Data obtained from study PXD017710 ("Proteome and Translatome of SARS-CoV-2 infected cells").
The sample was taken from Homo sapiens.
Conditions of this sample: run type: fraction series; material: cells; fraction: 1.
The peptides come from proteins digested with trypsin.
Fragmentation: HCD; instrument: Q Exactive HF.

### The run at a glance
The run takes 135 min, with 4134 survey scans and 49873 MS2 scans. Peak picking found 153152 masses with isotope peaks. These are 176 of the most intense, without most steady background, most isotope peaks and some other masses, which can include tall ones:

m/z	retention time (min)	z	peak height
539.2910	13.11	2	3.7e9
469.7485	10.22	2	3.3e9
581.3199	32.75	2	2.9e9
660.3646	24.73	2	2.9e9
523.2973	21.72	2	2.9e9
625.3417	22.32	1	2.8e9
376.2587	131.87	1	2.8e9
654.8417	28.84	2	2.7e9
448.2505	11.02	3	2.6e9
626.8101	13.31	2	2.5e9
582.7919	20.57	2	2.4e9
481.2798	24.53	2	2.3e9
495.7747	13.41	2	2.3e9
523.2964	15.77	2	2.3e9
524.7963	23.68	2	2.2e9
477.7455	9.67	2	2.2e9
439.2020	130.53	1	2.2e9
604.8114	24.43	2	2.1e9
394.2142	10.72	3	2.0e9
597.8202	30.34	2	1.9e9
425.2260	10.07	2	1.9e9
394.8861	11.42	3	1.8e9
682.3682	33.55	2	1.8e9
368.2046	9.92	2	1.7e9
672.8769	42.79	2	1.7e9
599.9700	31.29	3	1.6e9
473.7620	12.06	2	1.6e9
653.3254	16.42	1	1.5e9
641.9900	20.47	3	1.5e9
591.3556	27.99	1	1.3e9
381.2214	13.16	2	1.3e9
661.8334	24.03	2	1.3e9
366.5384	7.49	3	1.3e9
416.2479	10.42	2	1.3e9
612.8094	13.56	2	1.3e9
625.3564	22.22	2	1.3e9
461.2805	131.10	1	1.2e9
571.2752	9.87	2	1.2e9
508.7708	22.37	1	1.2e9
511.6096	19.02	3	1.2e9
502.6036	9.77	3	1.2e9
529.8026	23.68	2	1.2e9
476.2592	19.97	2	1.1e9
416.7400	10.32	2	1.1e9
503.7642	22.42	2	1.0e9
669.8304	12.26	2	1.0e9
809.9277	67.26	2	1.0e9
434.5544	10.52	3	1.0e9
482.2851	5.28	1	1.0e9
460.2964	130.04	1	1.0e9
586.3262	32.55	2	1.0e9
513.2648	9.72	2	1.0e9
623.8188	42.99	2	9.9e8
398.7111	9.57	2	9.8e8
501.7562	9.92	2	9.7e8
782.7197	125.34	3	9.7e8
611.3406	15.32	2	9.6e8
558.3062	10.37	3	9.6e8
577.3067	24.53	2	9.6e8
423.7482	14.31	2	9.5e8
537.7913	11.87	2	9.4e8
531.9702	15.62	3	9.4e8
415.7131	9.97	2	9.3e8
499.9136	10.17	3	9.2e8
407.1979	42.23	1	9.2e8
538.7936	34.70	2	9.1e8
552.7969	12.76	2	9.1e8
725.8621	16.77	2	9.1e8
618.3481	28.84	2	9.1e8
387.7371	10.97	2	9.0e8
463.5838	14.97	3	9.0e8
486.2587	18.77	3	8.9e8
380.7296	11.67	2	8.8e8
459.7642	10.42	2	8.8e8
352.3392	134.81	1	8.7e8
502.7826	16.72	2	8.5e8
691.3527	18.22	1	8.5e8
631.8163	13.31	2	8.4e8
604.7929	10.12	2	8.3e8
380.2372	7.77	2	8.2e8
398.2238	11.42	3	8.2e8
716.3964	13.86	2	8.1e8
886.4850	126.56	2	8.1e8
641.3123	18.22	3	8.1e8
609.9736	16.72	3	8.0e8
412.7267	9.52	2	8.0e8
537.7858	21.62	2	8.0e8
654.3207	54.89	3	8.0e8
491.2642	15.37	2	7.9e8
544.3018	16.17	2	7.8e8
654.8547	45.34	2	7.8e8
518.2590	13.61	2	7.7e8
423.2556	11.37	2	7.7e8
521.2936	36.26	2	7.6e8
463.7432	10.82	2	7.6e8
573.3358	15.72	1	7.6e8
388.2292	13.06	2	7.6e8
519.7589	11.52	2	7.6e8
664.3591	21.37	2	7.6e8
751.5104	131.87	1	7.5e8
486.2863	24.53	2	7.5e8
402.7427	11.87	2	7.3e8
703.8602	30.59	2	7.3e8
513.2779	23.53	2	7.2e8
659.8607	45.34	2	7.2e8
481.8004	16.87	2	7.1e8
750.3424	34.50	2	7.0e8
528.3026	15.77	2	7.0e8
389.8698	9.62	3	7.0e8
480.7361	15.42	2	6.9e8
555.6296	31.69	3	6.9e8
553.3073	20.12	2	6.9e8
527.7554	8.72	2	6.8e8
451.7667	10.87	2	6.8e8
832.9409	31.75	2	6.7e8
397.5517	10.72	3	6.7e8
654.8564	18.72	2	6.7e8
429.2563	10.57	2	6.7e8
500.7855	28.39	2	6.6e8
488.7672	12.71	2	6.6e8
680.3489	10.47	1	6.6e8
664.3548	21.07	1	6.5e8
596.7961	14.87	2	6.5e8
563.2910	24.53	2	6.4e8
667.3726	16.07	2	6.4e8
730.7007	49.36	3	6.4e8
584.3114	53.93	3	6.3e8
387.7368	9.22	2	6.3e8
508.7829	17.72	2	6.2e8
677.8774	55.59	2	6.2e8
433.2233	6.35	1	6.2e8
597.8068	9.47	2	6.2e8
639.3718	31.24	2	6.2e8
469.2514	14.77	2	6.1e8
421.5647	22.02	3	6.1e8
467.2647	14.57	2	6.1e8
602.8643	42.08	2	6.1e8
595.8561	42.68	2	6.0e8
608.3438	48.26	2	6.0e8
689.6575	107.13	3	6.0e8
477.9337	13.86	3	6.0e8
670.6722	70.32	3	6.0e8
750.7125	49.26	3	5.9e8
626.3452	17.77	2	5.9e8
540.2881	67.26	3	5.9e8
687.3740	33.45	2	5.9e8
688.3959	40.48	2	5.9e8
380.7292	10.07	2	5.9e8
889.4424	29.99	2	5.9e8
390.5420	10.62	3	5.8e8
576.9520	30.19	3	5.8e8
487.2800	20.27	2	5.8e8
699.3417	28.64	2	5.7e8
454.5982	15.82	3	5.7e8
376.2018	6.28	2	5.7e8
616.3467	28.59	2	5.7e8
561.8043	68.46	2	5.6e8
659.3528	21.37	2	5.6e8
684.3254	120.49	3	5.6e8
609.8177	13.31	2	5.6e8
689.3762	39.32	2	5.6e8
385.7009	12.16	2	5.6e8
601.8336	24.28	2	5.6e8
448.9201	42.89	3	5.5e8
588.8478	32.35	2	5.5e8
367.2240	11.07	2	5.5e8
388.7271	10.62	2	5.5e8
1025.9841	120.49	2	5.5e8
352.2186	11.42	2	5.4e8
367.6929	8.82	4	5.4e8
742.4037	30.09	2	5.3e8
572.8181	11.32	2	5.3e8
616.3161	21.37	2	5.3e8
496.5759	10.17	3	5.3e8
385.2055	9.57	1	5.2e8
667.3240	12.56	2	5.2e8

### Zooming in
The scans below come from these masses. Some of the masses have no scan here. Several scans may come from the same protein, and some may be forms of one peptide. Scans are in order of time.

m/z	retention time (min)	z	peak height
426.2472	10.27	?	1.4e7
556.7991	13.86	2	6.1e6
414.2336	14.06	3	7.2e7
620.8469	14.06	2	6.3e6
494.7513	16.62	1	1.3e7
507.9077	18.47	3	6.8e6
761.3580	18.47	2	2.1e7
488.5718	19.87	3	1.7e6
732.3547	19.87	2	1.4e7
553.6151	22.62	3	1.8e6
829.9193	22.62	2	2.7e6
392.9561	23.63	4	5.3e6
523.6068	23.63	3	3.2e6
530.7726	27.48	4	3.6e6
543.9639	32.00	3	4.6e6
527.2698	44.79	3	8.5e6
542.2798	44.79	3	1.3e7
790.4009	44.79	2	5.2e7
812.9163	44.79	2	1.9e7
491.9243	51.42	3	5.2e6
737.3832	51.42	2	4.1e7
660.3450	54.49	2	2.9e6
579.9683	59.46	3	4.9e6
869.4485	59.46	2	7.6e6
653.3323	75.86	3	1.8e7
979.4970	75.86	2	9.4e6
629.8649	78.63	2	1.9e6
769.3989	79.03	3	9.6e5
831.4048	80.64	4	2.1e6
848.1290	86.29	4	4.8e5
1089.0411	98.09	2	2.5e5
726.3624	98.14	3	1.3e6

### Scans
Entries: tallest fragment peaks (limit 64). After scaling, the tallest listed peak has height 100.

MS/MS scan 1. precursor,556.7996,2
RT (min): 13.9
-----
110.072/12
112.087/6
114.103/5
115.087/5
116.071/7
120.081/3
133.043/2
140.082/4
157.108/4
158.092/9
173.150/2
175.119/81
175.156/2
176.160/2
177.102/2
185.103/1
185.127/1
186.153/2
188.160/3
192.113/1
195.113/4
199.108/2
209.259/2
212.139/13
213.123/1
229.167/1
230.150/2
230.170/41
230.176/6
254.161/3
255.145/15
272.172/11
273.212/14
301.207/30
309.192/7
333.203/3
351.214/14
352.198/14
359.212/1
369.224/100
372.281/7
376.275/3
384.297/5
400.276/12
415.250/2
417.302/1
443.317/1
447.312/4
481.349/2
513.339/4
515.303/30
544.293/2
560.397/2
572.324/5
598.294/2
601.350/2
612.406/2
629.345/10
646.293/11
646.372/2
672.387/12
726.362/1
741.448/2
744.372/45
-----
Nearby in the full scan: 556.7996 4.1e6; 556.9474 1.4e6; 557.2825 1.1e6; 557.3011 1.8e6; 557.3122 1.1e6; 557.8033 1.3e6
Interpreted peaks: 112.087 = Imm-R-NH3 | 157.108 = y1-H2O | 158.092 = y1-NH3 | 175.119 = y1 | 195.113 = internal PP | 230.170 = intact tag | 254.161 = y2-H2O | 255.145 = y2-NH3 | 272.172 = y2 | 273.212 = a1 | 301.207 = b1 | 351.214 = y3-H2O | 352.198 = y3-NH3 | 369.224 = y3 | 372.281 = a2 | 400.276 = b2 | 515.303 = b3 | 572.324 = b4 | 598.294 = y6 | 601.350 = a5 | 629.345 = b5 | 726.362 = b6-H2O | 744.372 = b6
Possible sequences:
1. [TMT6plex]-AVDGGDPPR, probability 99%

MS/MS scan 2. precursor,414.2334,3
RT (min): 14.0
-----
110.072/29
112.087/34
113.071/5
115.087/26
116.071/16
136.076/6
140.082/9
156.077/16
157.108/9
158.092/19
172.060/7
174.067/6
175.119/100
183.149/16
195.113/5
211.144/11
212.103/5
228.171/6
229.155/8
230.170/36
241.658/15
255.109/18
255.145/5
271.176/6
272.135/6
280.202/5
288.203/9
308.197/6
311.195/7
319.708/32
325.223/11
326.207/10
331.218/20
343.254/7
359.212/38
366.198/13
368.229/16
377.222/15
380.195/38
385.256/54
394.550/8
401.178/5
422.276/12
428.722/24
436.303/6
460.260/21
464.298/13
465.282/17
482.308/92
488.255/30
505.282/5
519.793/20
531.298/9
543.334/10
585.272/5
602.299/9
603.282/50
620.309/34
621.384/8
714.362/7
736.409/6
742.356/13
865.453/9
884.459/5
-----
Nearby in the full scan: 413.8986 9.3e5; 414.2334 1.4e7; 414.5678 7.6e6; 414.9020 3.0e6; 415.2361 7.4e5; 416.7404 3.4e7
Interpreted peaks: 112.087 = Imm-R-NH3 | 157.108 = y1-H2O | 158.092 = y1-NH3 | 175.119 = y1 | 183.149 = internal PL-CO | 195.113 = internal PP | 211.144 = internal PL | 230.170 = intact tag | 241.658 = y4^2 | 271.176 = y2-NH3 | 272.135 = internal DR | 288.203 = y2 | 308.197 = internal PPL | 311.195 = y5-NH3^2 | 319.708 = y5^2 | 331.218 = a1 | 359.212 = b1 | 368.229 = y3-NH3 | 377.222 = y6^2 | 380.195 = b4^2 | 385.256 = y3 | 401.178 = internal EDR | 428.722 = b5^2 | 460.260 = a2 | 464.298 = y4-H2O | 465.282 = y4-NH3 | 482.308 = y4 | 488.255 = b2 | 585.272 = b3-H2O | 603.282 = b3 | 621.384 = y5-NH3 | 736.409 = y6-NH3 | 742.356 = b4-NH3 | 865.453 = y7-NH3
Possible sequences:
1. [TMT6plex]-EEDRPPLR, probability 99%

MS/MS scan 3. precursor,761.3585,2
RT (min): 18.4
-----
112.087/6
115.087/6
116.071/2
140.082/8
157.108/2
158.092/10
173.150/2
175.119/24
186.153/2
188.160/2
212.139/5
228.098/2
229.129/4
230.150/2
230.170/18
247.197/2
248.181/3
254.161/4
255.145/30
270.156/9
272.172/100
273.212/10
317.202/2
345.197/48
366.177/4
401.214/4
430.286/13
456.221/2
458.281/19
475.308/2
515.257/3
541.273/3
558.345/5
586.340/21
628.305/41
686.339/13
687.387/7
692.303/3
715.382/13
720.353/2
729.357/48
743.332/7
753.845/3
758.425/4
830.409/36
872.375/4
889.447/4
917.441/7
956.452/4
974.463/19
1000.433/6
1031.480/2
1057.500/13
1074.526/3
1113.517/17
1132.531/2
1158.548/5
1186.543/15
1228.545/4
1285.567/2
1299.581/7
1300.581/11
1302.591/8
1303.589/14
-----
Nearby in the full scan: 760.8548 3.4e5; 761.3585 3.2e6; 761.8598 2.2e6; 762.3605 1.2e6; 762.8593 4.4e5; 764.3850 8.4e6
Interpreted peaks: 112.087 = Imm-R-NH3 | 157.108 = y1-H2O | 158.092 = y1-NH3 | 175.119 = y1 | 230.170 = intact tag | 254.161 = y2-H2O | 255.145 = y2-NH3 | 272.172 = y2 | 317.202 = a1 | 345.197 = b1 | 401.214 = y3 | 430.286 = a2 | 458.281 = b2 | 541.273 = y5-CH4SO | 558.345 = a3 | 586.340 = b3 | 628.305 = y6-CH4SO | 687.387 = a4 | 692.303 = y6 | 715.382 = b4 | 729.357 = prec-CH4SO^2 | 743.332 = y7-CH4SO | 830.409 = b5 | 872.375 = y8-CH4SO | 889.447 = a6 | 917.441 = b6 | 956.452 = b7-H2O | 974.463 = b7 | 1000.433 = y9-CH4SO | 1057.500 = b8-CH4SO | 1113.517 = y10-CH4SO | 1186.543 = b9-CH4SO
Possible sequences:
1. [TMT6plex]-DIQEDSGM[Oxidation]EPR, probability 99%

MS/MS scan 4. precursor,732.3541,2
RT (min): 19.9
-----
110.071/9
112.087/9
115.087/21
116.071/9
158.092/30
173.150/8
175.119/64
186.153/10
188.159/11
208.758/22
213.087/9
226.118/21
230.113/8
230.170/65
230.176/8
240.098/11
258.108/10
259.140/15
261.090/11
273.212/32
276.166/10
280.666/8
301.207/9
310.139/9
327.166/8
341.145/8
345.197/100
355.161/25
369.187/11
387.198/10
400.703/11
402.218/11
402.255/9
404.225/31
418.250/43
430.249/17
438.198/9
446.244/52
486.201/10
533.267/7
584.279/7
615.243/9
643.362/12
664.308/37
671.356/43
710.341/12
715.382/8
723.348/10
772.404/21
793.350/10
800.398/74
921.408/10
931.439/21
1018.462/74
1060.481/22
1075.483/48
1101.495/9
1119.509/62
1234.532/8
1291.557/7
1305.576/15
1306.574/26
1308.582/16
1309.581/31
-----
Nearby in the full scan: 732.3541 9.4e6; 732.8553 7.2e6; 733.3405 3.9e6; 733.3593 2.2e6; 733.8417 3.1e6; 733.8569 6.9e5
Interpreted peaks: 112.087 = Imm-R-NH3 | 158.092 = y1-NH3 | 175.119 = y1 | 226.118 = internal PQ | 230.113 = internal QT | 230.170 = intact tag | 240.098 = internal QE-H2O | 258.108 = internal QE | 259.140 = y2-NH3 | 261.090 = internal EM | 276.166 = y2 | 327.166 = internal TPQ | 345.197 = b1 | 355.161 = internal PQE | 387.198 = y3-NH3 | 404.225 = y3 | 418.250 = a2 | 446.244 = b2 | 486.201 = internal PQEM | 533.267 = y4 | 615.243 = internal PQEME | 643.362 = a4 | 664.308 = y5 | 671.356 = b4 | 723.348 = prec-H2O^2 | 772.404 = a5 | 793.350 = y6 | 800.398 = b5 | 921.408 = y7 | 931.439 = b6 | 1018.462 = y8 | 1060.481 = b7 | 1101.495 = y9-H2O | 1119.509 = y9
Possible sequences:
1. [TMT6plex]-DTPQEMEQTR, probability 99%

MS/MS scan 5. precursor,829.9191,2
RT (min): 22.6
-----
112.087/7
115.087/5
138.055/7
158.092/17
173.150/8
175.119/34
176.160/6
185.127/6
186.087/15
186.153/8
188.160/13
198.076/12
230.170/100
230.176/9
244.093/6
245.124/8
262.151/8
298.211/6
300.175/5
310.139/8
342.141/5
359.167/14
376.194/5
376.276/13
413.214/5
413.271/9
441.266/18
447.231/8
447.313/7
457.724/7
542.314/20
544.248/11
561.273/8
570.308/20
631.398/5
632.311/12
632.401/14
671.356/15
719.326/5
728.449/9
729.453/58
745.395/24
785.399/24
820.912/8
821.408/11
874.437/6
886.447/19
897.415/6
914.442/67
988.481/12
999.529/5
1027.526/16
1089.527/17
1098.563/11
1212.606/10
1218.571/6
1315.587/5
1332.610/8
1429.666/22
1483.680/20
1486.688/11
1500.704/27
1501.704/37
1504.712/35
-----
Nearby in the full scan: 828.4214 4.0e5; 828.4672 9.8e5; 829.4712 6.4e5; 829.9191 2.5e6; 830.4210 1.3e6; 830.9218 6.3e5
Interpreted peaks: 112.087 = Imm-R-NH3 | 158.092 = y1-NH3 | 175.119 = y1 | 185.127 = internal IA | 186.087 = internal AN | 230.170 = intact tag | 244.093 = internal NE | 245.124 = y2-NH3 | 262.151 = y2 | 359.167 = y3-NH3 | 376.194 = y3 | 413.271 = a2 | 441.266 = b2 | 447.231 = y4 | 542.314 = a3 | 544.248 = y5-NH3 | 561.273 = y5 | 570.308 = b3 | 632.311 = y6 | 671.356 = b4 | 745.395 = y7 | 785.399 = b5 | 820.912 = prec-H2O^2 | 821.408 = prec-NH3^2 | 874.437 = y8 | 886.447 = a6 | 897.415 = b6-NH3 | 914.442 = b6 | 988.481 = y9 | 999.529 = a7 | 1027.526 = b7 | 1089.527 = y10 | 1098.563 = b8 | 1212.606 = b9 | 1218.571 = y11 | 1315.587 = y12-NH3 | 1332.610 = y12
Possible sequences:
1. [TMT6plex]-PNETNEIANANSR, probability 99%

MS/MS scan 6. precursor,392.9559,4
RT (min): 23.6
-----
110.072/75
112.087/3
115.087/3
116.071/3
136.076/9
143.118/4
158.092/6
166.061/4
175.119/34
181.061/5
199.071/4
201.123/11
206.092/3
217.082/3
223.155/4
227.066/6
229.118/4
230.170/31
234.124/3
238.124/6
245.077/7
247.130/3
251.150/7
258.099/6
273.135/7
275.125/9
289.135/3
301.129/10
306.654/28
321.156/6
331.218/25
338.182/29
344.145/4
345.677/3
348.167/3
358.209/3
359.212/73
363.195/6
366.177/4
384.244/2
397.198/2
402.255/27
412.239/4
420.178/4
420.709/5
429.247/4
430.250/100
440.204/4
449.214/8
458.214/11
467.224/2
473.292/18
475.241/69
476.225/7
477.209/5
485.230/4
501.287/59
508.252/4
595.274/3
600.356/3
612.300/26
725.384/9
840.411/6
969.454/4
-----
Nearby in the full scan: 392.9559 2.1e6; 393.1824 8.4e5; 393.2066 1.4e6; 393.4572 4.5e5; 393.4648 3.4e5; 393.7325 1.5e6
Interpreted peaks: 110.072 = Imm-H | 112.087 = Imm-R-NH3 | 136.076 = Imm-Y | 158.092 = y1-NH3 | 175.119 = y1 | 201.123 = internal VE-CO | 217.082 = internal ED-CO | 223.155 = internal LH-CO | 227.066 = internal ED-H2O | 229.118 = internal VE | 230.170 = intact tag | 238.124 = y3^2 | 245.077 = internal ED | 247.130 = internal HH-CO | 251.150 = internal LH | 273.135 = internal HY-CO | 275.125 = internal HH | 301.129 = internal HY | 306.654 = y4^2 | 321.156 = y2-NH3 | 331.218 = a1 | 338.182 = y2 | 344.145 = internal VED | 359.212 = b1 | 363.195 = y5^2 | 366.177 = internal DLH | 402.255 = a2 | 412.239 = b2-H2O | 420.709 = y6^2 | 430.250 = b2 | 458.214 = y3-NH3 | 473.292 = a3 | 475.241 = y3 | 476.225 = y7-H2O^2 | 485.230 = y7^2 | 501.287 = b3 | 595.274 = y4-NH3 | 600.356 = b4 | 612.300 = y4 | 725.384 = y5 | 840.411 = y6 | 969.454 = y7
Possible sequences:
1. [TMT6plex]-EAAVEDLHHYR, probability 99%

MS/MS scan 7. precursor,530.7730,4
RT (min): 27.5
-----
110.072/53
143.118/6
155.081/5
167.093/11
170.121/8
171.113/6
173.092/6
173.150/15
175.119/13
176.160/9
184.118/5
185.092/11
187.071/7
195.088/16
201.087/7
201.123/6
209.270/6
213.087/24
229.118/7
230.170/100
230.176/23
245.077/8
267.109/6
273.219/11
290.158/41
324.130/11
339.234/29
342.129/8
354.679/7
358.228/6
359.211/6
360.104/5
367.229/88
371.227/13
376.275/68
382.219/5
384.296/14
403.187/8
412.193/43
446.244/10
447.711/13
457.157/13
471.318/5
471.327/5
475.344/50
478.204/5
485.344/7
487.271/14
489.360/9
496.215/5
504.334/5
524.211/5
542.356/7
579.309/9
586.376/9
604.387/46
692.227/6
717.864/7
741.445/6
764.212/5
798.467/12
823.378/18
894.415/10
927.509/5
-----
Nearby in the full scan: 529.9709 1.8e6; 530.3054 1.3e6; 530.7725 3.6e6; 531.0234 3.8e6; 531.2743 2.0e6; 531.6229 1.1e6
Interpreted peaks: 110.072 = Imm-H | 143.118 = internal AV-CO | 167.093 = internal GH-CO | 171.113 = internal AV | 173.092 = internal EA-CO | 184.118 = b1^2 | 185.092 = internal PD-CO | 187.071 = internal DA | 195.088 = internal GH | 201.087 = internal EA | 201.123 = internal VE-CO | 213.087 = internal PD | 229.118 = internal VE | 230.170 = intact tag | 245.077 = internal DE | 267.109 = internal HE | 290.158 = b3^2 | 324.130 = internal EGH | 339.234 = a1 | 342.129 = internal PDE | 354.679 = b4^2 | 360.104 = internal DED | 367.229 = b1 | 371.227 = y4^2 | 376.275 = y1 | 403.187 = b5-H2O^2 | 412.193 = b5^2 | 447.711 = b6^2 | 457.157 = internal PDED | 475.344 = y2 | 579.309 = b3 | 586.376 = y3-H2O | 604.387 = y3 | 741.445 = y4 | 798.467 = y5 | 823.378 = b5 | 894.415 = b6 | 927.509 = y6
Possible sequences:
1. [TMT6plex]-HPDEDAVEAEGHEVK[TMT6plex], probability 99%

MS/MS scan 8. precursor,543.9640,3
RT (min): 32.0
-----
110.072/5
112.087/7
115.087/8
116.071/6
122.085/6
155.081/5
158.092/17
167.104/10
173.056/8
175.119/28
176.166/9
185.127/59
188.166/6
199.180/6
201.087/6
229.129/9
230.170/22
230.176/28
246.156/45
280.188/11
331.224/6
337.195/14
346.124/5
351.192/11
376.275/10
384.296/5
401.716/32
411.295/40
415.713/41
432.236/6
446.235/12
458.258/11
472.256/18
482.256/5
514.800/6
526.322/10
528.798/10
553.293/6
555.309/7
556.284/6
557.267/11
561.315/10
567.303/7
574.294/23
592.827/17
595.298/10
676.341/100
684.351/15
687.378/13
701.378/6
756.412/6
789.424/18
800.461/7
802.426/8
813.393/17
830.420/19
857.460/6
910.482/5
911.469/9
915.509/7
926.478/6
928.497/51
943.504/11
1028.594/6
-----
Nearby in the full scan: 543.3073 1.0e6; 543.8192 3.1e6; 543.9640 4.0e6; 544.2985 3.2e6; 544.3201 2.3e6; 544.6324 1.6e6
Interpreted peaks: 112.087 = Imm-R-NH3 | 158.092 = y1-NH3 | 175.119 = y1 | 229.129 = y2-NH3 | 230.170 = intact tag | 246.156 = y2 | 351.192 = b4^2 | 415.713 = b5^2 | 446.235 = y4 | 472.256 = b6^2 | 528.798 = b7^2 | 555.309 = b3-NH3 | 556.284 = y5-H2O | 557.267 = y5-NH3 | 574.294 = y5 | 592.827 = b8^2 | 684.351 = b4-NH3 | 687.378 = y6 | 701.378 = b4 | 800.461 = y7 | 802.426 = a5 | 813.393 = b5-NH3 | 830.420 = b5 | 915.509 = a6 | 926.478 = b6-NH3 | 943.504 = b6
Possible sequences:
1. [TMT6plex]-REGEELIQAEAR, probability 99%

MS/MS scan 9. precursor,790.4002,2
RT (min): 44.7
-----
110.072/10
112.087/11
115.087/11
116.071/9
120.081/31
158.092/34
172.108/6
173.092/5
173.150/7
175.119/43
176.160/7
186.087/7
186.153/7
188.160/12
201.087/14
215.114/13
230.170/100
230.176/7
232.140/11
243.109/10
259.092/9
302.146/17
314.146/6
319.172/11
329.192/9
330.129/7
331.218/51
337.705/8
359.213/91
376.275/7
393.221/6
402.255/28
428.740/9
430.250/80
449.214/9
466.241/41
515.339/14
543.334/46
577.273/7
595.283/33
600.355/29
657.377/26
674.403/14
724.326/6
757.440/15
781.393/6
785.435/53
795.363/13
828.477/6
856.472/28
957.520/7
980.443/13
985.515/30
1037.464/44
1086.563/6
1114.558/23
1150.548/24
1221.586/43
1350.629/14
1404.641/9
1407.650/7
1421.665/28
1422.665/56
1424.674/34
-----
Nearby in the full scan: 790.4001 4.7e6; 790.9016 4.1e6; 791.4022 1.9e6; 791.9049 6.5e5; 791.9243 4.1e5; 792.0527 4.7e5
Interpreted peaks: 112.087 = Imm-R-NH3 | 120.081 = Imm-F | 158.092 = y1-NH3 | 173.092 = internal AE-CO | 175.119 = y1 | 186.087 = internal GQ | 201.087 = internal AE | 215.114 = y2-NH3 | 230.170 = intact tag | 232.140 = y2 | 243.109 = internal GGQ | 259.092 = internal EE | 302.146 = y3-NH3 | 314.146 = internal GGQA | 319.172 = y3 | 330.129 = internal AEE | 331.218 = a1 | 359.213 = b1 | 402.255 = a2 | 430.250 = b2 | 449.214 = y4-NH3 | 466.241 = y4 | 515.339 = a3 | 543.334 = b3 | 577.273 = y5-H2O | 595.283 = y5 | 600.355 = b4 | 657.377 = b5 | 724.326 = y6 | 757.440 = a6 | 781.393 = prec-H2O^2 | 785.435 = b6 | 795.363 = y7 | 828.477 = a7 | 856.472 = b7 | 957.520 = a8 | 980.443 = y9 | 985.515 = b8 | 1037.464 = y10 | 1086.563 = a9 | 1114.558 = b9 | 1150.548 = y11 | 1221.586 = y12
Possible sequences:
1. [TMT6plex]-EALGGQAEEFSGR, probability 99%

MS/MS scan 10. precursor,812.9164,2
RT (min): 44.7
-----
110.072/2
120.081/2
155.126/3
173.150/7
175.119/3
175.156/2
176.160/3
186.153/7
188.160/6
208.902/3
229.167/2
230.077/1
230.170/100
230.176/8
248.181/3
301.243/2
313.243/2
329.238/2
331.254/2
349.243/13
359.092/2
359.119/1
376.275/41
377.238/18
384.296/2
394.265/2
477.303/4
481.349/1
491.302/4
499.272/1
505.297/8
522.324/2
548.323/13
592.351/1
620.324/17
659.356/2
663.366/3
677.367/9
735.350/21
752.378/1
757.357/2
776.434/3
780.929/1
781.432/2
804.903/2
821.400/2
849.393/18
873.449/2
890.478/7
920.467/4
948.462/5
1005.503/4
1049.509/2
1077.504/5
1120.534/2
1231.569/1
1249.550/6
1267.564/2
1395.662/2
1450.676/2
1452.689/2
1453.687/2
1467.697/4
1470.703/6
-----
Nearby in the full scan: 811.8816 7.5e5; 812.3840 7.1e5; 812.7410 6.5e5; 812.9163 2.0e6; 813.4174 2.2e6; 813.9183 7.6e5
Interpreted peaks: 120.081 = Imm-F | 230.077 = internal DN | 230.170 = intact tag | 349.243 = a1 | 359.119 = internal QDD | 376.275 = y1 | 377.238 = b1 | 477.303 = a2 | 491.302 = y2 | 505.297 = b2 | 548.323 = y3 | 620.324 = b3 | 659.356 = y4-H2O | 677.367 = y4 | 735.350 = b4 | 776.434 = y5 | 821.400 = a5 | 849.393 = b5 | 873.449 = y6-NH3 | 890.478 = y6 | 920.467 = a6 | 948.462 = b6 | 1005.503 = y7 | 1049.509 = a7 | 1077.504 = b7 | 1120.534 = y8 | 1231.569 = y9-NH3 | 1249.550 = b9
Possible sequences:
1. [TMT6plex]-FQDDNVEGDK[TMT6plex], probability 99%

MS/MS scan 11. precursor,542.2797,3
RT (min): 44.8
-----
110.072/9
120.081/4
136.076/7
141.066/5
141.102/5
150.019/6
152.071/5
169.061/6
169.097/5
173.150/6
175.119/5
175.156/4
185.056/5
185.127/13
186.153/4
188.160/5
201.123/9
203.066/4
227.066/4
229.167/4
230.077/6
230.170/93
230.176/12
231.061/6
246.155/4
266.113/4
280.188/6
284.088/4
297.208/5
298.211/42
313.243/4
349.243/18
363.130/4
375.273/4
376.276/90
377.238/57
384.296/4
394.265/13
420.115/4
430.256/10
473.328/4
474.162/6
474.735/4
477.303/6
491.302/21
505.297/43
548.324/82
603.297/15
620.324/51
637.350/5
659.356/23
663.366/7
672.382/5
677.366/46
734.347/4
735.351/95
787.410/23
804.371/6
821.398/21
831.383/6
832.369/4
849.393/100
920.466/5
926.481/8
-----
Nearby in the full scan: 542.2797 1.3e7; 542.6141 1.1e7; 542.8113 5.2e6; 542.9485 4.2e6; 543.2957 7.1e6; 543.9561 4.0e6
Same neutral mass as scan 10, at another charge and at about the same time. Shared peaks include scan 10's b2, b3, b4, b5, y1, y2, y3 and y4.
Interpreted peaks: 120.081 = Imm-F | 203.066 = internal DD-CO | 230.077 = internal DN | 230.170 = intact tag | 231.061 = internal DD | 246.155 = y2^2 | 349.243 = a1 | 376.276 = y1 | 377.238 = b1 | 477.303 = a2 | 491.302 = y2 | 505.297 = b2 | 548.324 = y3 | 603.297 = b3-NH3 | 620.324 = b3 | 659.356 = y4-H2O | 677.366 = y4 | 735.351 = b4 | 821.398 = a5 | 831.383 = b5-H2O | 832.369 = b5-NH3 | 849.393 = b5
Possible sequences:
1. [TMT6plex]-FQDDNVEGDK[TMT6plex], probability 99%

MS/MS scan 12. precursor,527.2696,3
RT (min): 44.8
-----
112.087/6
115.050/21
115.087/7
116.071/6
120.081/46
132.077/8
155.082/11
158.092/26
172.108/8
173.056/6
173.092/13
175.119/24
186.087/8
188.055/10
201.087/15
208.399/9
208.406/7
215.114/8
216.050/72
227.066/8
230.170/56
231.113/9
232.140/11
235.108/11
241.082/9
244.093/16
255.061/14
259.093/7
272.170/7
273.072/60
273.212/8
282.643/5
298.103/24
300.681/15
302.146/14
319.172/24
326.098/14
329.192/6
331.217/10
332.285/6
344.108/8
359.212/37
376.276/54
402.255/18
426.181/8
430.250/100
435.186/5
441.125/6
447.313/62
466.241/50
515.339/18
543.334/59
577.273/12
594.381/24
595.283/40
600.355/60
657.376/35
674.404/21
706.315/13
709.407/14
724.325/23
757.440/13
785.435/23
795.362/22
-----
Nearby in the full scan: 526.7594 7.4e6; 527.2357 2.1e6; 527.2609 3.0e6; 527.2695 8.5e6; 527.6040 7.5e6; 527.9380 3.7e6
The same neutral mass as scan 9, at another charge and at about the same time. Shared peaks include scan 9's b6, y1, y2, y3, y4, y5, y6 and y7.
Interpreted peaks: 112.087 = Imm-R-NH3 | 115.050 = internal GG | 120.081 = Imm-F | 158.092 = y1-NH3 | 173.092 = internal AE-CO | 175.119 = y1 | 186.087 = internal GQ | 201.087 = internal AE | 215.114 = y2-NH3 | 230.170 = intact tag | 232.140 = y2 | 235.108 = internal FS | 241.082 = internal EE-H2O | 259.093 = internal EE | 302.146 = y3-NH3 | 319.172 = y3 | 331.217 = a1 | 359.212 = b1 | 402.255 = a2 | 430.250 = b2 | 466.241 = y4 | 515.339 = a3 | 543.334 = b3 | 577.273 = y5-H2O | 595.283 = y5 | 600.355 = b4 | 657.376 = b5 | 706.315 = y6-H2O | 724.325 = y6 | 757.440 = a6 | 785.435 = b6 | 795.362 = y7
Possible sequences:
1. [TMT6plex]-EALGGQAEEFSGR, probability 99%

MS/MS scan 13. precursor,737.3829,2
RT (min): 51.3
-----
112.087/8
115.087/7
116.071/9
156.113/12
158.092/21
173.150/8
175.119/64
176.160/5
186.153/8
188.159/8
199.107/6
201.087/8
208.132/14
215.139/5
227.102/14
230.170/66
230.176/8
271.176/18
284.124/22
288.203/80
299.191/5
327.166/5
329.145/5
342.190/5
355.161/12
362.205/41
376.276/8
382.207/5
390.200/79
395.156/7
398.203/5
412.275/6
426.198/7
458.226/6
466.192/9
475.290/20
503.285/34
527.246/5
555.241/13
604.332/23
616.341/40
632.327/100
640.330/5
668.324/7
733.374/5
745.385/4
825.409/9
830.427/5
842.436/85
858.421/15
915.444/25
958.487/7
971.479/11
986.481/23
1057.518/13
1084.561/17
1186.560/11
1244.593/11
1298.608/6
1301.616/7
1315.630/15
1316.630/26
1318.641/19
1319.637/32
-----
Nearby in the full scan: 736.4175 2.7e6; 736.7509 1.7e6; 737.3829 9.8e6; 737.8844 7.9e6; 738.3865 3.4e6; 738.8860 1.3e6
Interpreted peaks: 112.087 = Imm-R-NH3 | 158.092 = y1-NH3 | 175.119 = y1 | 199.107 = internal EP-CO | 201.087 = internal AE | 227.102 = internal EP | 230.170 = intact tag | 271.176 = y2-NH3 | 284.124 = internal PEG | 288.203 = y2 | 329.145 = internal EGAA | 355.161 = internal PEGA | 362.205 = a1 | 390.200 = b1 | 426.198 = internal PEGAA | 475.290 = a2 | 503.285 = b2 | 555.241 = internal PEGAAE | 604.332 = a3 | 616.341 = y6 | 632.327 = b3 | 745.385 = y7 | 825.409 = y8-NH3 | 830.427 = a5 | 842.436 = y8 | 858.421 = b5 | 915.444 = b6 | 958.487 = a7 | 971.479 = y9 | 986.481 = b7 | 1057.518 = b8 | 1084.561 = y10 | 1186.560 = b9
Possible sequences:
1. [TMT6plex]-C[Carbamidomethyl]LEPEGAAELR, probability 99%

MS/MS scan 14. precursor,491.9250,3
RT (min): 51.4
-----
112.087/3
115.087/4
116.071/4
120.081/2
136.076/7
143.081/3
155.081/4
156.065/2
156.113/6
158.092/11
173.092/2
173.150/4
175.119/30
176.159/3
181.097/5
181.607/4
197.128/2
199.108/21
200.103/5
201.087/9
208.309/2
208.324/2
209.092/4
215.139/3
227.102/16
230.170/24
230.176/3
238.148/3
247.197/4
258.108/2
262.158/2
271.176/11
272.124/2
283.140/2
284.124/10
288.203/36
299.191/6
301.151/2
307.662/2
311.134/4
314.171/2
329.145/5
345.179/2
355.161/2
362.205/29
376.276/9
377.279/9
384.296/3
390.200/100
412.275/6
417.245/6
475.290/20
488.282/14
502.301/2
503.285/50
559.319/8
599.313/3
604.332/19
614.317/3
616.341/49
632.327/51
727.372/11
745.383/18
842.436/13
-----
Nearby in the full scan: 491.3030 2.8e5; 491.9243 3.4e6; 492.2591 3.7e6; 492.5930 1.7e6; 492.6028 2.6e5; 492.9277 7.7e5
Same neutral mass as scan 13, at another charge and at about the same time. Recurring here: that scan's b1, b2, b3, y1, y2, y6, y7 and y8.
Interpreted peaks: 112.087 = Imm-R-NH3 | 115.087 = internal AA-CO | 143.081 = internal AA | 158.092 = y1-NH3 | 173.092 = internal AE-CO | 175.119 = y1 | 199.108 = internal EP-CO | 200.103 = internal GAA | 201.087 = internal AE | 209.092 = internal EP-H2O | 227.102 = internal EP | 230.170 = intact tag | 258.108 = internal EGA | 271.176 = y2-NH3 | 272.124 = internal AAE | 284.124 = internal PEG | 288.203 = y2 | 314.171 = internal AEL | 329.145 = internal EGAA | 355.161 = internal PEGA | 362.205 = a1 | 390.200 = b1 | 417.245 = y3 | 475.290 = a2 | 488.282 = y4 | 503.285 = b2 | 559.319 = y5 | 599.313 = y6-NH3 | 604.332 = a3 | 614.317 = b3-H2O | 616.341 = y6 | 632.327 = b3 | 727.372 = y7-H2O | 745.383 = y7 | 842.436 = y8
Possible sequences:
1. [TMT6plex]-C[Carbamidomethyl]LEPEGAAELR, probability 99%

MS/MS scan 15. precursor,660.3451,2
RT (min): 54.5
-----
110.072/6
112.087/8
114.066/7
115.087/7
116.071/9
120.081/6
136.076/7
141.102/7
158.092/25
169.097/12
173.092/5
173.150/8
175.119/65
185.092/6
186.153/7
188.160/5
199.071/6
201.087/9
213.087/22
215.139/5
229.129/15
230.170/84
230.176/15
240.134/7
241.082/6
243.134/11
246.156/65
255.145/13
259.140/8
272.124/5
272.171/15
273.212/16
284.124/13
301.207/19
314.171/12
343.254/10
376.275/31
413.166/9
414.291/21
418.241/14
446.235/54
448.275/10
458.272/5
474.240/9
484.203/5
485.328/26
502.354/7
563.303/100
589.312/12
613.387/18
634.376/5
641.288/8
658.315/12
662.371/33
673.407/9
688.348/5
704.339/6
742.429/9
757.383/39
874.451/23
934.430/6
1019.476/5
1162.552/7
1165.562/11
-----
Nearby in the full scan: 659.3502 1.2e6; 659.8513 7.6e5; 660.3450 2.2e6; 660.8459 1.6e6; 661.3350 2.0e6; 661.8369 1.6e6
Interpreted peaks: 112.087 = Imm-R-NH3 | 120.081 = Imm-F | 158.092 = y1-NH3 | 173.092 = internal AE-CO | 175.119 = y1 | 185.092 = internal PD-CO | 201.087 = internal AE | 213.087 = internal PD | 229.129 = y2-NH3 | 230.170 = intact tag | 246.156 = y2 | 272.124 = internal AEA | 273.212 = a1 | 284.124 = internal PDA | 301.207 = b1 | 413.166 = internal PDAE | 446.235 = y4 | 448.275 = b2 | 484.203 = internal PDAEA | 563.303 = b3 | 634.376 = a4 | 641.288 = y6-NH3 | 658.315 = y6 | 662.371 = b4 | 757.383 = y7 | 874.451 = b6 | 1019.476 = y9
Possible sequences:
1. [TMT6plex]-AFDVPDAEAR, probability 99%

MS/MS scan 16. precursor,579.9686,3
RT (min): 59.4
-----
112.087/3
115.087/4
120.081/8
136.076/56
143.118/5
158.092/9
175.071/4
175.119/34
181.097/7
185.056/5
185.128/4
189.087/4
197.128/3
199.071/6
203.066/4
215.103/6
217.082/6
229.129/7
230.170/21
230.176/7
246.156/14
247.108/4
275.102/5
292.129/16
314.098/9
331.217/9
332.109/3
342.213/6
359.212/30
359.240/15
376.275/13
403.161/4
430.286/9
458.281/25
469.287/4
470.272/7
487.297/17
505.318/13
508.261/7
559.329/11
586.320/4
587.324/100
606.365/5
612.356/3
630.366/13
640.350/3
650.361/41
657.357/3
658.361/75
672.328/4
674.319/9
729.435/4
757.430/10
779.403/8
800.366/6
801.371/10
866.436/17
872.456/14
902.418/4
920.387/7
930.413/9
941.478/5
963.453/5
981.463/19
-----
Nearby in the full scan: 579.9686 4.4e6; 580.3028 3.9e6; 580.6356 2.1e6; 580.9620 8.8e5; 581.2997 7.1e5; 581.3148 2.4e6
Interpreted peaks: 112.087 = Imm-R-NH3 | 136.076 = Imm-Y | 158.092 = y1-NH3 | 175.071 = internal DS-CO | 175.119 = y1 | 185.056 = internal DS-H2O | 185.128 = internal LA | 189.087 = internal SE-CO | 199.071 = internal SE-H2O | 203.066 = internal DS | 215.103 = internal VD | 217.082 = internal SE | 229.129 = y2-NH3 | 230.170 = intact tag | 246.156 = y2 | 292.129 = internal YQ | 314.098 = internal DSE-H2O | 331.217 = a1 | 332.109 = internal DSE | 342.213 = y3-NH3 | 359.212 = b1 | 359.240 = y3 | 430.286 = a2 | 458.281 = b2 | 469.287 = y4-H2O | 470.272 = y4-NH3 | 487.297 = y4 | 559.329 = a3 | 587.324 = b3 | 630.366 = a4 | 640.350 = b4-H2O | 650.361 = y5 | 658.361 = b4 | 729.435 = a5 | 757.430 = b5 | 779.403 = y6 | 866.436 = y7 | 872.456 = b6 | 941.478 = b7-H2O | 963.453 = y8-H2O | 981.463 = y8
Possible sequences:
1. [TMT6plex]-EVEAVDSEYQLAR, probability 99%

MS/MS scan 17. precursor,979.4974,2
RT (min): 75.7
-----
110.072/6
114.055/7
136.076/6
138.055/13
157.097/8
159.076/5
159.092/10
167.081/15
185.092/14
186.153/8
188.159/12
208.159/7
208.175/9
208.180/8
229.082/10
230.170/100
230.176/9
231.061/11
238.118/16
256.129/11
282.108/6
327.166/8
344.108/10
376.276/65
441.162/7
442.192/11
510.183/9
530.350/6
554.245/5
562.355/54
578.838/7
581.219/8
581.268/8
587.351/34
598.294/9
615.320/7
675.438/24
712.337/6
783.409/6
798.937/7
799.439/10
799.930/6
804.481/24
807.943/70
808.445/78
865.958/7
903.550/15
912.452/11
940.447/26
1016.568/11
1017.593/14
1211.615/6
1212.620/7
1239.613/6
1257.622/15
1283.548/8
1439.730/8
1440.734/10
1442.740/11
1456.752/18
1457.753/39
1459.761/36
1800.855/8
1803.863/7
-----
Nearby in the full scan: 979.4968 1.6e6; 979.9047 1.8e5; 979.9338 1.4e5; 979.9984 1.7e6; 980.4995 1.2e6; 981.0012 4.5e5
Interpreted peaks: 114.055 = b1 | 159.092 = Imm-W | 229.082 = b2 | 230.170 = intact tag | 238.118 = internal PSA-H2O | 256.129 = internal PSA | 327.166 = internal PSAA | 344.108 = b3 | 376.276 = y1 | 441.162 = b4 | 442.192 = internal PSAAD | 510.183 = b5-H2O | 562.355 = y2 | 578.838 = y7-NH3^2 | 581.219 = b6-H2O | 587.351 = y7^2 | 598.294 = internal PSAADR | 675.438 = y3 | 798.937 = y12-H2O^2 | 799.439 = y12-H2O^2 iso1 | 804.481 = y4 | 807.943 = y12^2 | 808.445 = y12^2 iso1 | 903.550 = y5 | 1017.593 = y6 | 1283.548 = b12
Possible sequences:
1. [Acetyl]-ADDPSAADRNVEIWK[TMT6plex], probability 99%

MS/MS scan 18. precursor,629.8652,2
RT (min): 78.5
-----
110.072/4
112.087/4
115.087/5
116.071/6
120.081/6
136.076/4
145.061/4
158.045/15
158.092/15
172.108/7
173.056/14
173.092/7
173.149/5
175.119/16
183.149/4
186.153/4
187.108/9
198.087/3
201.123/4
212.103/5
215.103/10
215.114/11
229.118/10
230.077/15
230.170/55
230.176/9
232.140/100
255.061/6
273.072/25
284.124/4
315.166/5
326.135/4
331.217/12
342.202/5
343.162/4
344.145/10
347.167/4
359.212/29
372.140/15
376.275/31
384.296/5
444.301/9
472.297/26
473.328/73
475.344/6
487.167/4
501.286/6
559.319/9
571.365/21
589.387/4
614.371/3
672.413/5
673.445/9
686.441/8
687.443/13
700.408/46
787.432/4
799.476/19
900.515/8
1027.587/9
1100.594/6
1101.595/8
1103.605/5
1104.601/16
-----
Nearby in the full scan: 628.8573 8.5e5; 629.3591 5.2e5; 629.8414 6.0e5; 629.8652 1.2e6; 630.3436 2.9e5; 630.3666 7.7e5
Interpreted peaks: 112.087 = Imm-R-NH3 | 145.061 = internal DG-CO | 158.092 = y1-NH3 | 173.056 = internal DG | 175.119 = y1 | 201.123 = internal VE-CO | 215.114 = y2-NH3 | 229.118 = internal VE | 230.170 = intact tag | 232.140 = y2 | 331.217 = a1 | 342.202 = internal IVE | 347.167 = y3 | 359.212 = b1 | 444.301 = a2 | 472.297 = b2 | 559.319 = y5 | 571.365 = b3 | 672.413 = a4 | 700.408 = b4 | 787.432 = y7 | 799.476 = b5 | 900.515 = y8 | 1027.587 = b7
Possible sequences:
1. [TMT6plex]-EIVEVLDGR, probability 99%

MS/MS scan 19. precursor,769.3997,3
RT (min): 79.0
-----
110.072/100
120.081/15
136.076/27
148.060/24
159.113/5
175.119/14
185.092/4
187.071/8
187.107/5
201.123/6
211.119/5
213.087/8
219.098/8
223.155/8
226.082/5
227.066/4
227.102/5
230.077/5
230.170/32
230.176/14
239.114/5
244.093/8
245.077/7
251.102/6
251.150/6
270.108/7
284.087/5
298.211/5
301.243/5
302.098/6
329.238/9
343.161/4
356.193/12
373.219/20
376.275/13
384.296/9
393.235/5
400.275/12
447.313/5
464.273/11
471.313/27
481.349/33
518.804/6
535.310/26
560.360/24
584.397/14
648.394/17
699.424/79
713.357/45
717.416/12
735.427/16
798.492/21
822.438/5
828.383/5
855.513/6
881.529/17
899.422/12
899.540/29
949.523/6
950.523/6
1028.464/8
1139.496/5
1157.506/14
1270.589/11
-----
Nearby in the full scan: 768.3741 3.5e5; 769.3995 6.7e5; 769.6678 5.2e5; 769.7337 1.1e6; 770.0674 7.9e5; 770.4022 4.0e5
Interpreted peaks: 110.072 = Imm-H | 175.119 = y1 | 187.071 = internal AD | 201.123 = internal VT | 211.119 = internal TH-CO | 223.155 = internal HL-CO | 227.102 = internal PE | 230.077 = internal DGG | 230.170 = intact tag | 239.114 = internal TH | 244.093 = internal ADG | 251.150 = internal HL | 301.243 = a1 | 329.238 = b1 | 356.193 = y3-NH3 | 373.219 = y3 | 400.275 = b2 | 471.313 = b3 | 518.804 = b8^2 | 584.397 = b4 | 699.424 = b5 | 713.357 = y7 | 798.492 = b6 | 828.383 = y8 | 881.529 = b7-H2O | 899.422 = y9 | 899.540 = b7 | 1028.464 = y10 | 1139.496 = y11-H2O | 1157.506 = y11 | 1270.589 = y12
Possible sequences:
1. [TMT6plex]-VAAIDVTHLEEADGGPEPTR, probability 99%
Looks chimeric with: [TMT6plex]-YAALSVDGEDENEGEDYAE (3+), giving 148.060 = y1 | 219.098 = y2 | 464.273 = b2 | 535.310 = b3 | 648.394 = b4 | 735.427 = b5 | 949.523 = b7

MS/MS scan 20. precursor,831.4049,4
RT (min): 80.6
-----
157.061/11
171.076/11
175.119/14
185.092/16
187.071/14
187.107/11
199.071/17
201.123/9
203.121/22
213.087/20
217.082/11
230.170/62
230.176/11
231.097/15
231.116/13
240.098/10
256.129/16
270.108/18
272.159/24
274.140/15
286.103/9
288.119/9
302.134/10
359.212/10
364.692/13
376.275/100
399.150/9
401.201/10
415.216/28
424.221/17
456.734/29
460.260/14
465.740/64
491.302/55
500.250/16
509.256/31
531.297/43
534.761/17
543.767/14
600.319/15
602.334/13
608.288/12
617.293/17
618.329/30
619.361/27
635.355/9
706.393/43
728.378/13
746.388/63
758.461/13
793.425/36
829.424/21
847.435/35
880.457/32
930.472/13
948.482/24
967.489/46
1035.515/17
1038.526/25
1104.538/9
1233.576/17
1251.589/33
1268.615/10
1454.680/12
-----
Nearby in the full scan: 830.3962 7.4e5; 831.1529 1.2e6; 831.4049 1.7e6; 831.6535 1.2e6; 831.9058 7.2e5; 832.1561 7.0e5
Interpreted peaks: 187.071 = internal GE | 187.107 = internal SV | 199.071 = internal SE-H2O | 201.123 = internal IS | 203.121 = internal VM-CO | 213.087 = internal ET-H2O | 217.082 = internal SE | 230.170 = intact tag | 231.097 = internal ET | 231.116 = internal VM | 256.129 = internal SSV-H2O | 270.108 = internal GET-H2O | 274.140 = internal SSV | 288.119 = internal GET | 302.134 = internal TEA | 359.212 = b1 | 376.275 = y1 | 460.260 = b2 | 491.302 = y2 | 531.297 = b3 | 600.319 = b4-H2O | 602.334 = y3-NH3 | 618.329 = b4 | 619.361 = y3 | 706.393 = y4 | 728.378 = b5-H2O | 746.388 = b5 | 793.425 = y5 | 829.424 = b6-H2O | 847.435 = b6 | 880.457 = y6 | 930.472 = b7-H2O | 948.482 = b7 | 967.489 = y7 | 1035.515 = b8 | 1038.526 = y8 | 1104.538 = b9-H2O | 1233.576 = b10-H2O | 1251.589 = b10 | 1268.615 = y10 | 1454.680 = y12
Possible sequences:
1. [TMT6plex]-ETASQTTSSEISSVMVGETEASSSSQDK[TMT6plex] at M+1, probability 99%

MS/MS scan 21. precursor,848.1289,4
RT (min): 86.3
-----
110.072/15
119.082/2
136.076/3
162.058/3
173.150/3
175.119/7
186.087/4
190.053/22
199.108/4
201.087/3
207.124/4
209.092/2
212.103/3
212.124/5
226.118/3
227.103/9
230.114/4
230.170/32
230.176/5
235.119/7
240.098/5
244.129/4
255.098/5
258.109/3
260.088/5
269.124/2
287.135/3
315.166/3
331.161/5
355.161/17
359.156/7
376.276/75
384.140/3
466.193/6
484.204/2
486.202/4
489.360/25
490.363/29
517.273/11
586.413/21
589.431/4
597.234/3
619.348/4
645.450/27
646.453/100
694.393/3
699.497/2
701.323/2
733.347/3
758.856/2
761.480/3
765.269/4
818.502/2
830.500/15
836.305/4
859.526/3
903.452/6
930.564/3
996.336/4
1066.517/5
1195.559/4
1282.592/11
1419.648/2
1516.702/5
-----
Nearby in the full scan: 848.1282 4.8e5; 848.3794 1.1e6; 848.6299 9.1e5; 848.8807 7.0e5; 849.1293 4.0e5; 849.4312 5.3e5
Interpreted peaks: 110.072 = Imm-H | 136.076 = Imm-Y | 162.058 = a1 | 175.119 = y1 | 190.053 = b1 | 255.098 = b2-CH4SO | 287.135 = y2-NH3 | 517.273 = y4 | 701.323 = y12-H2O^2 | 733.347 = y6 | 758.856 = y13^2 | 903.452 = y8 | 1066.517 = y9 | 1195.559 = y10 | 1282.592 = y11 | 1419.648 = y12 | 1516.702 = y13
Possible sequences:
1. [Acetyl]-M[Oxidation]EPEQMLEGQTQVAENPHSEYGLTDNVER, probability 65%
2. [Acetyl]-MEPEQM[Oxidation]LEGQTQVAENPHSEYGLTDNVER, probability 25%
The fragments leave the site open.

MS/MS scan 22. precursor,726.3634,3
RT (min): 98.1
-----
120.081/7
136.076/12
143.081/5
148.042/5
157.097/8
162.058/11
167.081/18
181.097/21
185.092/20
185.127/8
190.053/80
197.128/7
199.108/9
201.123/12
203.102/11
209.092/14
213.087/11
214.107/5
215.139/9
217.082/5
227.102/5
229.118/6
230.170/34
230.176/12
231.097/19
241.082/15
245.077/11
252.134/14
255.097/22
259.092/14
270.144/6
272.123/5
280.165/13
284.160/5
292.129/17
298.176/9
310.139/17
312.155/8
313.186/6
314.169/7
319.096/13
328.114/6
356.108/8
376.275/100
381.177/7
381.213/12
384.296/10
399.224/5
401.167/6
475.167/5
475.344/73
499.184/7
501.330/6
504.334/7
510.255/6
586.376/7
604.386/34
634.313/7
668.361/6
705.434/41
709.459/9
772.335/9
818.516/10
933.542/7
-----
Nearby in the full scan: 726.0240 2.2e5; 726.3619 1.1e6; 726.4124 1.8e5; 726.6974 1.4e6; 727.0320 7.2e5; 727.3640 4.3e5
Interpreted peaks: 157.097 = internal PS-CO | 162.058 = a1 | 167.081 = internal PS-H2O | 181.097 = internal PT-H2O | 185.092 = internal PS | 190.053 = b1 | 197.128 = internal LT-H2O | 199.108 = internal PT | 201.123 = internal SL | 203.102 = internal TE-CO | 209.092 = internal EP-H2O | 213.087 = internal TE-H2O | 215.139 = internal LT | 217.082 = internal ED-CO | 227.102 = internal EP | 229.118 = internal DL | 230.170 = intact tag | 231.097 = internal TE | 241.082 = internal EE-H2O | 245.077 = internal ED | 252.134 = internal PTA-H2O | 255.097 = b2-CH4SO | 259.092 = internal EE | 270.144 = internal PTA | 280.165 = internal PSL-H2O | 298.176 = internal PSL | 319.096 = b2 | 376.275 = y1 | 399.224 = internal PSLT | 475.167 = internal TEED | 475.344 = y2 | 499.184 = b4-H2O | 586.376 = y3-H2O | 604.386 = y3 | 705.434 = y4 | 818.516 = y5 | 933.542 = y6
Possible sequences:
1. [Acetyl]-M[Oxidation]EPTAPSLTEEDLTEVK[TMT6plex], probability 99%

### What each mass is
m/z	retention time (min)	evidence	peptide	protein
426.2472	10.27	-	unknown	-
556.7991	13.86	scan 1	[TMT6plex]-AVDGGDPPR	PCDH7
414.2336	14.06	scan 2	[TMT6plex]-EEDRPPLR	COPB1
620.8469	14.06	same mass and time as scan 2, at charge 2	[TMT6plex]-EEDRPPLR	COPB1
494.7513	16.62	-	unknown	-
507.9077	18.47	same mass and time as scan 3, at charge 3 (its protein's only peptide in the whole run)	[TMT6plex]-DIQEDSGM[Oxidation]EPR	ZMPSTE24 (rests on one peptide)
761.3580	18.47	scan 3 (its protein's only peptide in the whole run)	[TMT6plex]-DIQEDSGM[Oxidation]EPR	ZMPSTE24 (rests on one peptide)
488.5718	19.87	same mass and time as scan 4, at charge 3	[TMT6plex]-DTPQEMEQTR	CUL2
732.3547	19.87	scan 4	[TMT6plex]-DTPQEMEQTR	CUL2
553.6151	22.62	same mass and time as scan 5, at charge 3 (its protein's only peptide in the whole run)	[TMT6plex]-PNETNEIANANSR	RPL19 (rests on one peptide)
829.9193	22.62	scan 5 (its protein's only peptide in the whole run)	[TMT6plex]-PNETNEIANANSR	RPL19 (rests on one peptide)
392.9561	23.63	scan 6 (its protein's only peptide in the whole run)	[TMT6plex]-EAAVEDLHHYR	PISD (rests on one peptide)
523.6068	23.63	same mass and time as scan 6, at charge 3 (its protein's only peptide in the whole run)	[TMT6plex]-EAAVEDLHHYR	PISD (rests on one peptide)
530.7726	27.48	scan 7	[TMT6plex]-HPDEDAVEAEGHEVK[TMT6plex]	PPP4R2
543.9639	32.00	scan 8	[TMT6plex]-REGEELIQAEAR	CYP2S1
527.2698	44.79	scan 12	[TMT6plex]-EALGGQAEEFSGR	CYP2S1
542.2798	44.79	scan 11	[TMT6plex]-FQDDNVEGDK[TMT6plex]	NUP205
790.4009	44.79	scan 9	[TMT6plex]-EALGGQAEEFSGR	CYP2S1
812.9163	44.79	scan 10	[TMT6plex]-FQDDNVEGDK[TMT6plex]	NUP205
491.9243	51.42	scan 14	[TMT6plex]-C[Carbamidomethyl]LEPEGAAELR	RNPEP
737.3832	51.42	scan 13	[TMT6plex]-C[Carbamidomethyl]LEPEGAAELR	RNPEP
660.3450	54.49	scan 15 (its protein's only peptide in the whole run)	[TMT6plex]-AFDVPDAEAR	CLCC1 (rests on one peptide)
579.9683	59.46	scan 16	[TMT6plex]-EVEAVDSEYQLAR	NRDC
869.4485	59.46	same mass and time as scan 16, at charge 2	[TMT6plex]-EVEAVDSEYQLAR	NRDC
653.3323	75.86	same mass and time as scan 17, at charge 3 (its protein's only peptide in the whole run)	[Acetyl]-ADDPSAADRNVEIWK[TMT6plex]	ETF1 (rests on one peptide)
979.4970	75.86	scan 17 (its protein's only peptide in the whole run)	[Acetyl]-ADDPSAADRNVEIWK[TMT6plex]	ETF1 (rests on one peptide)
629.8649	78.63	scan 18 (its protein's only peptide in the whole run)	[TMT6plex]-EIVEVLDGR	CC2D1B (rests on one peptide)
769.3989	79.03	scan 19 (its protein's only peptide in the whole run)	[TMT6plex]-VAAIDVTHLEEADGGPEPTR	CAMKK1 (rests on one peptide)
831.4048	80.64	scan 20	[TMT6plex]-ETASQTTSSEISSVMVGETEASSSSQDK[TMT6plex] at M+1	PPP4R2
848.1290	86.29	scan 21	[Acetyl]-M[Oxidation]EPEQMLEGQTQVAENPHSEYGLTDNVER (site uncertain)	DPY30
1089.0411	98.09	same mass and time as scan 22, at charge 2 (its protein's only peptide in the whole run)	[Acetyl]-M[Oxidation]EPTAPSLTEEDLTEVK[TMT6plex]	BCL10 (rests on one peptide)
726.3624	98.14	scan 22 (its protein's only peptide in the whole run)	[Acetyl]-M[Oxidation]EPTAPSLTEEDLTEVK[TMT6plex]	BCL10 (rests on one peptide)

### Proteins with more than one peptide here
- Scans 7 and 20: 2 peptides of Serine/threonine-protein phosphatase 4 regulatory subunit 2 (PPP4R2, Q9NY27). These scans cover residues 232-246 and 258-285 of its 417 residues.
- Scans 8, 9 and 12: 2 peptides of Cytochrome P450 2S1 (CYP2S1, Q96SQ9). These scans cover residues 89-101 and 143-154 of its 504 residues.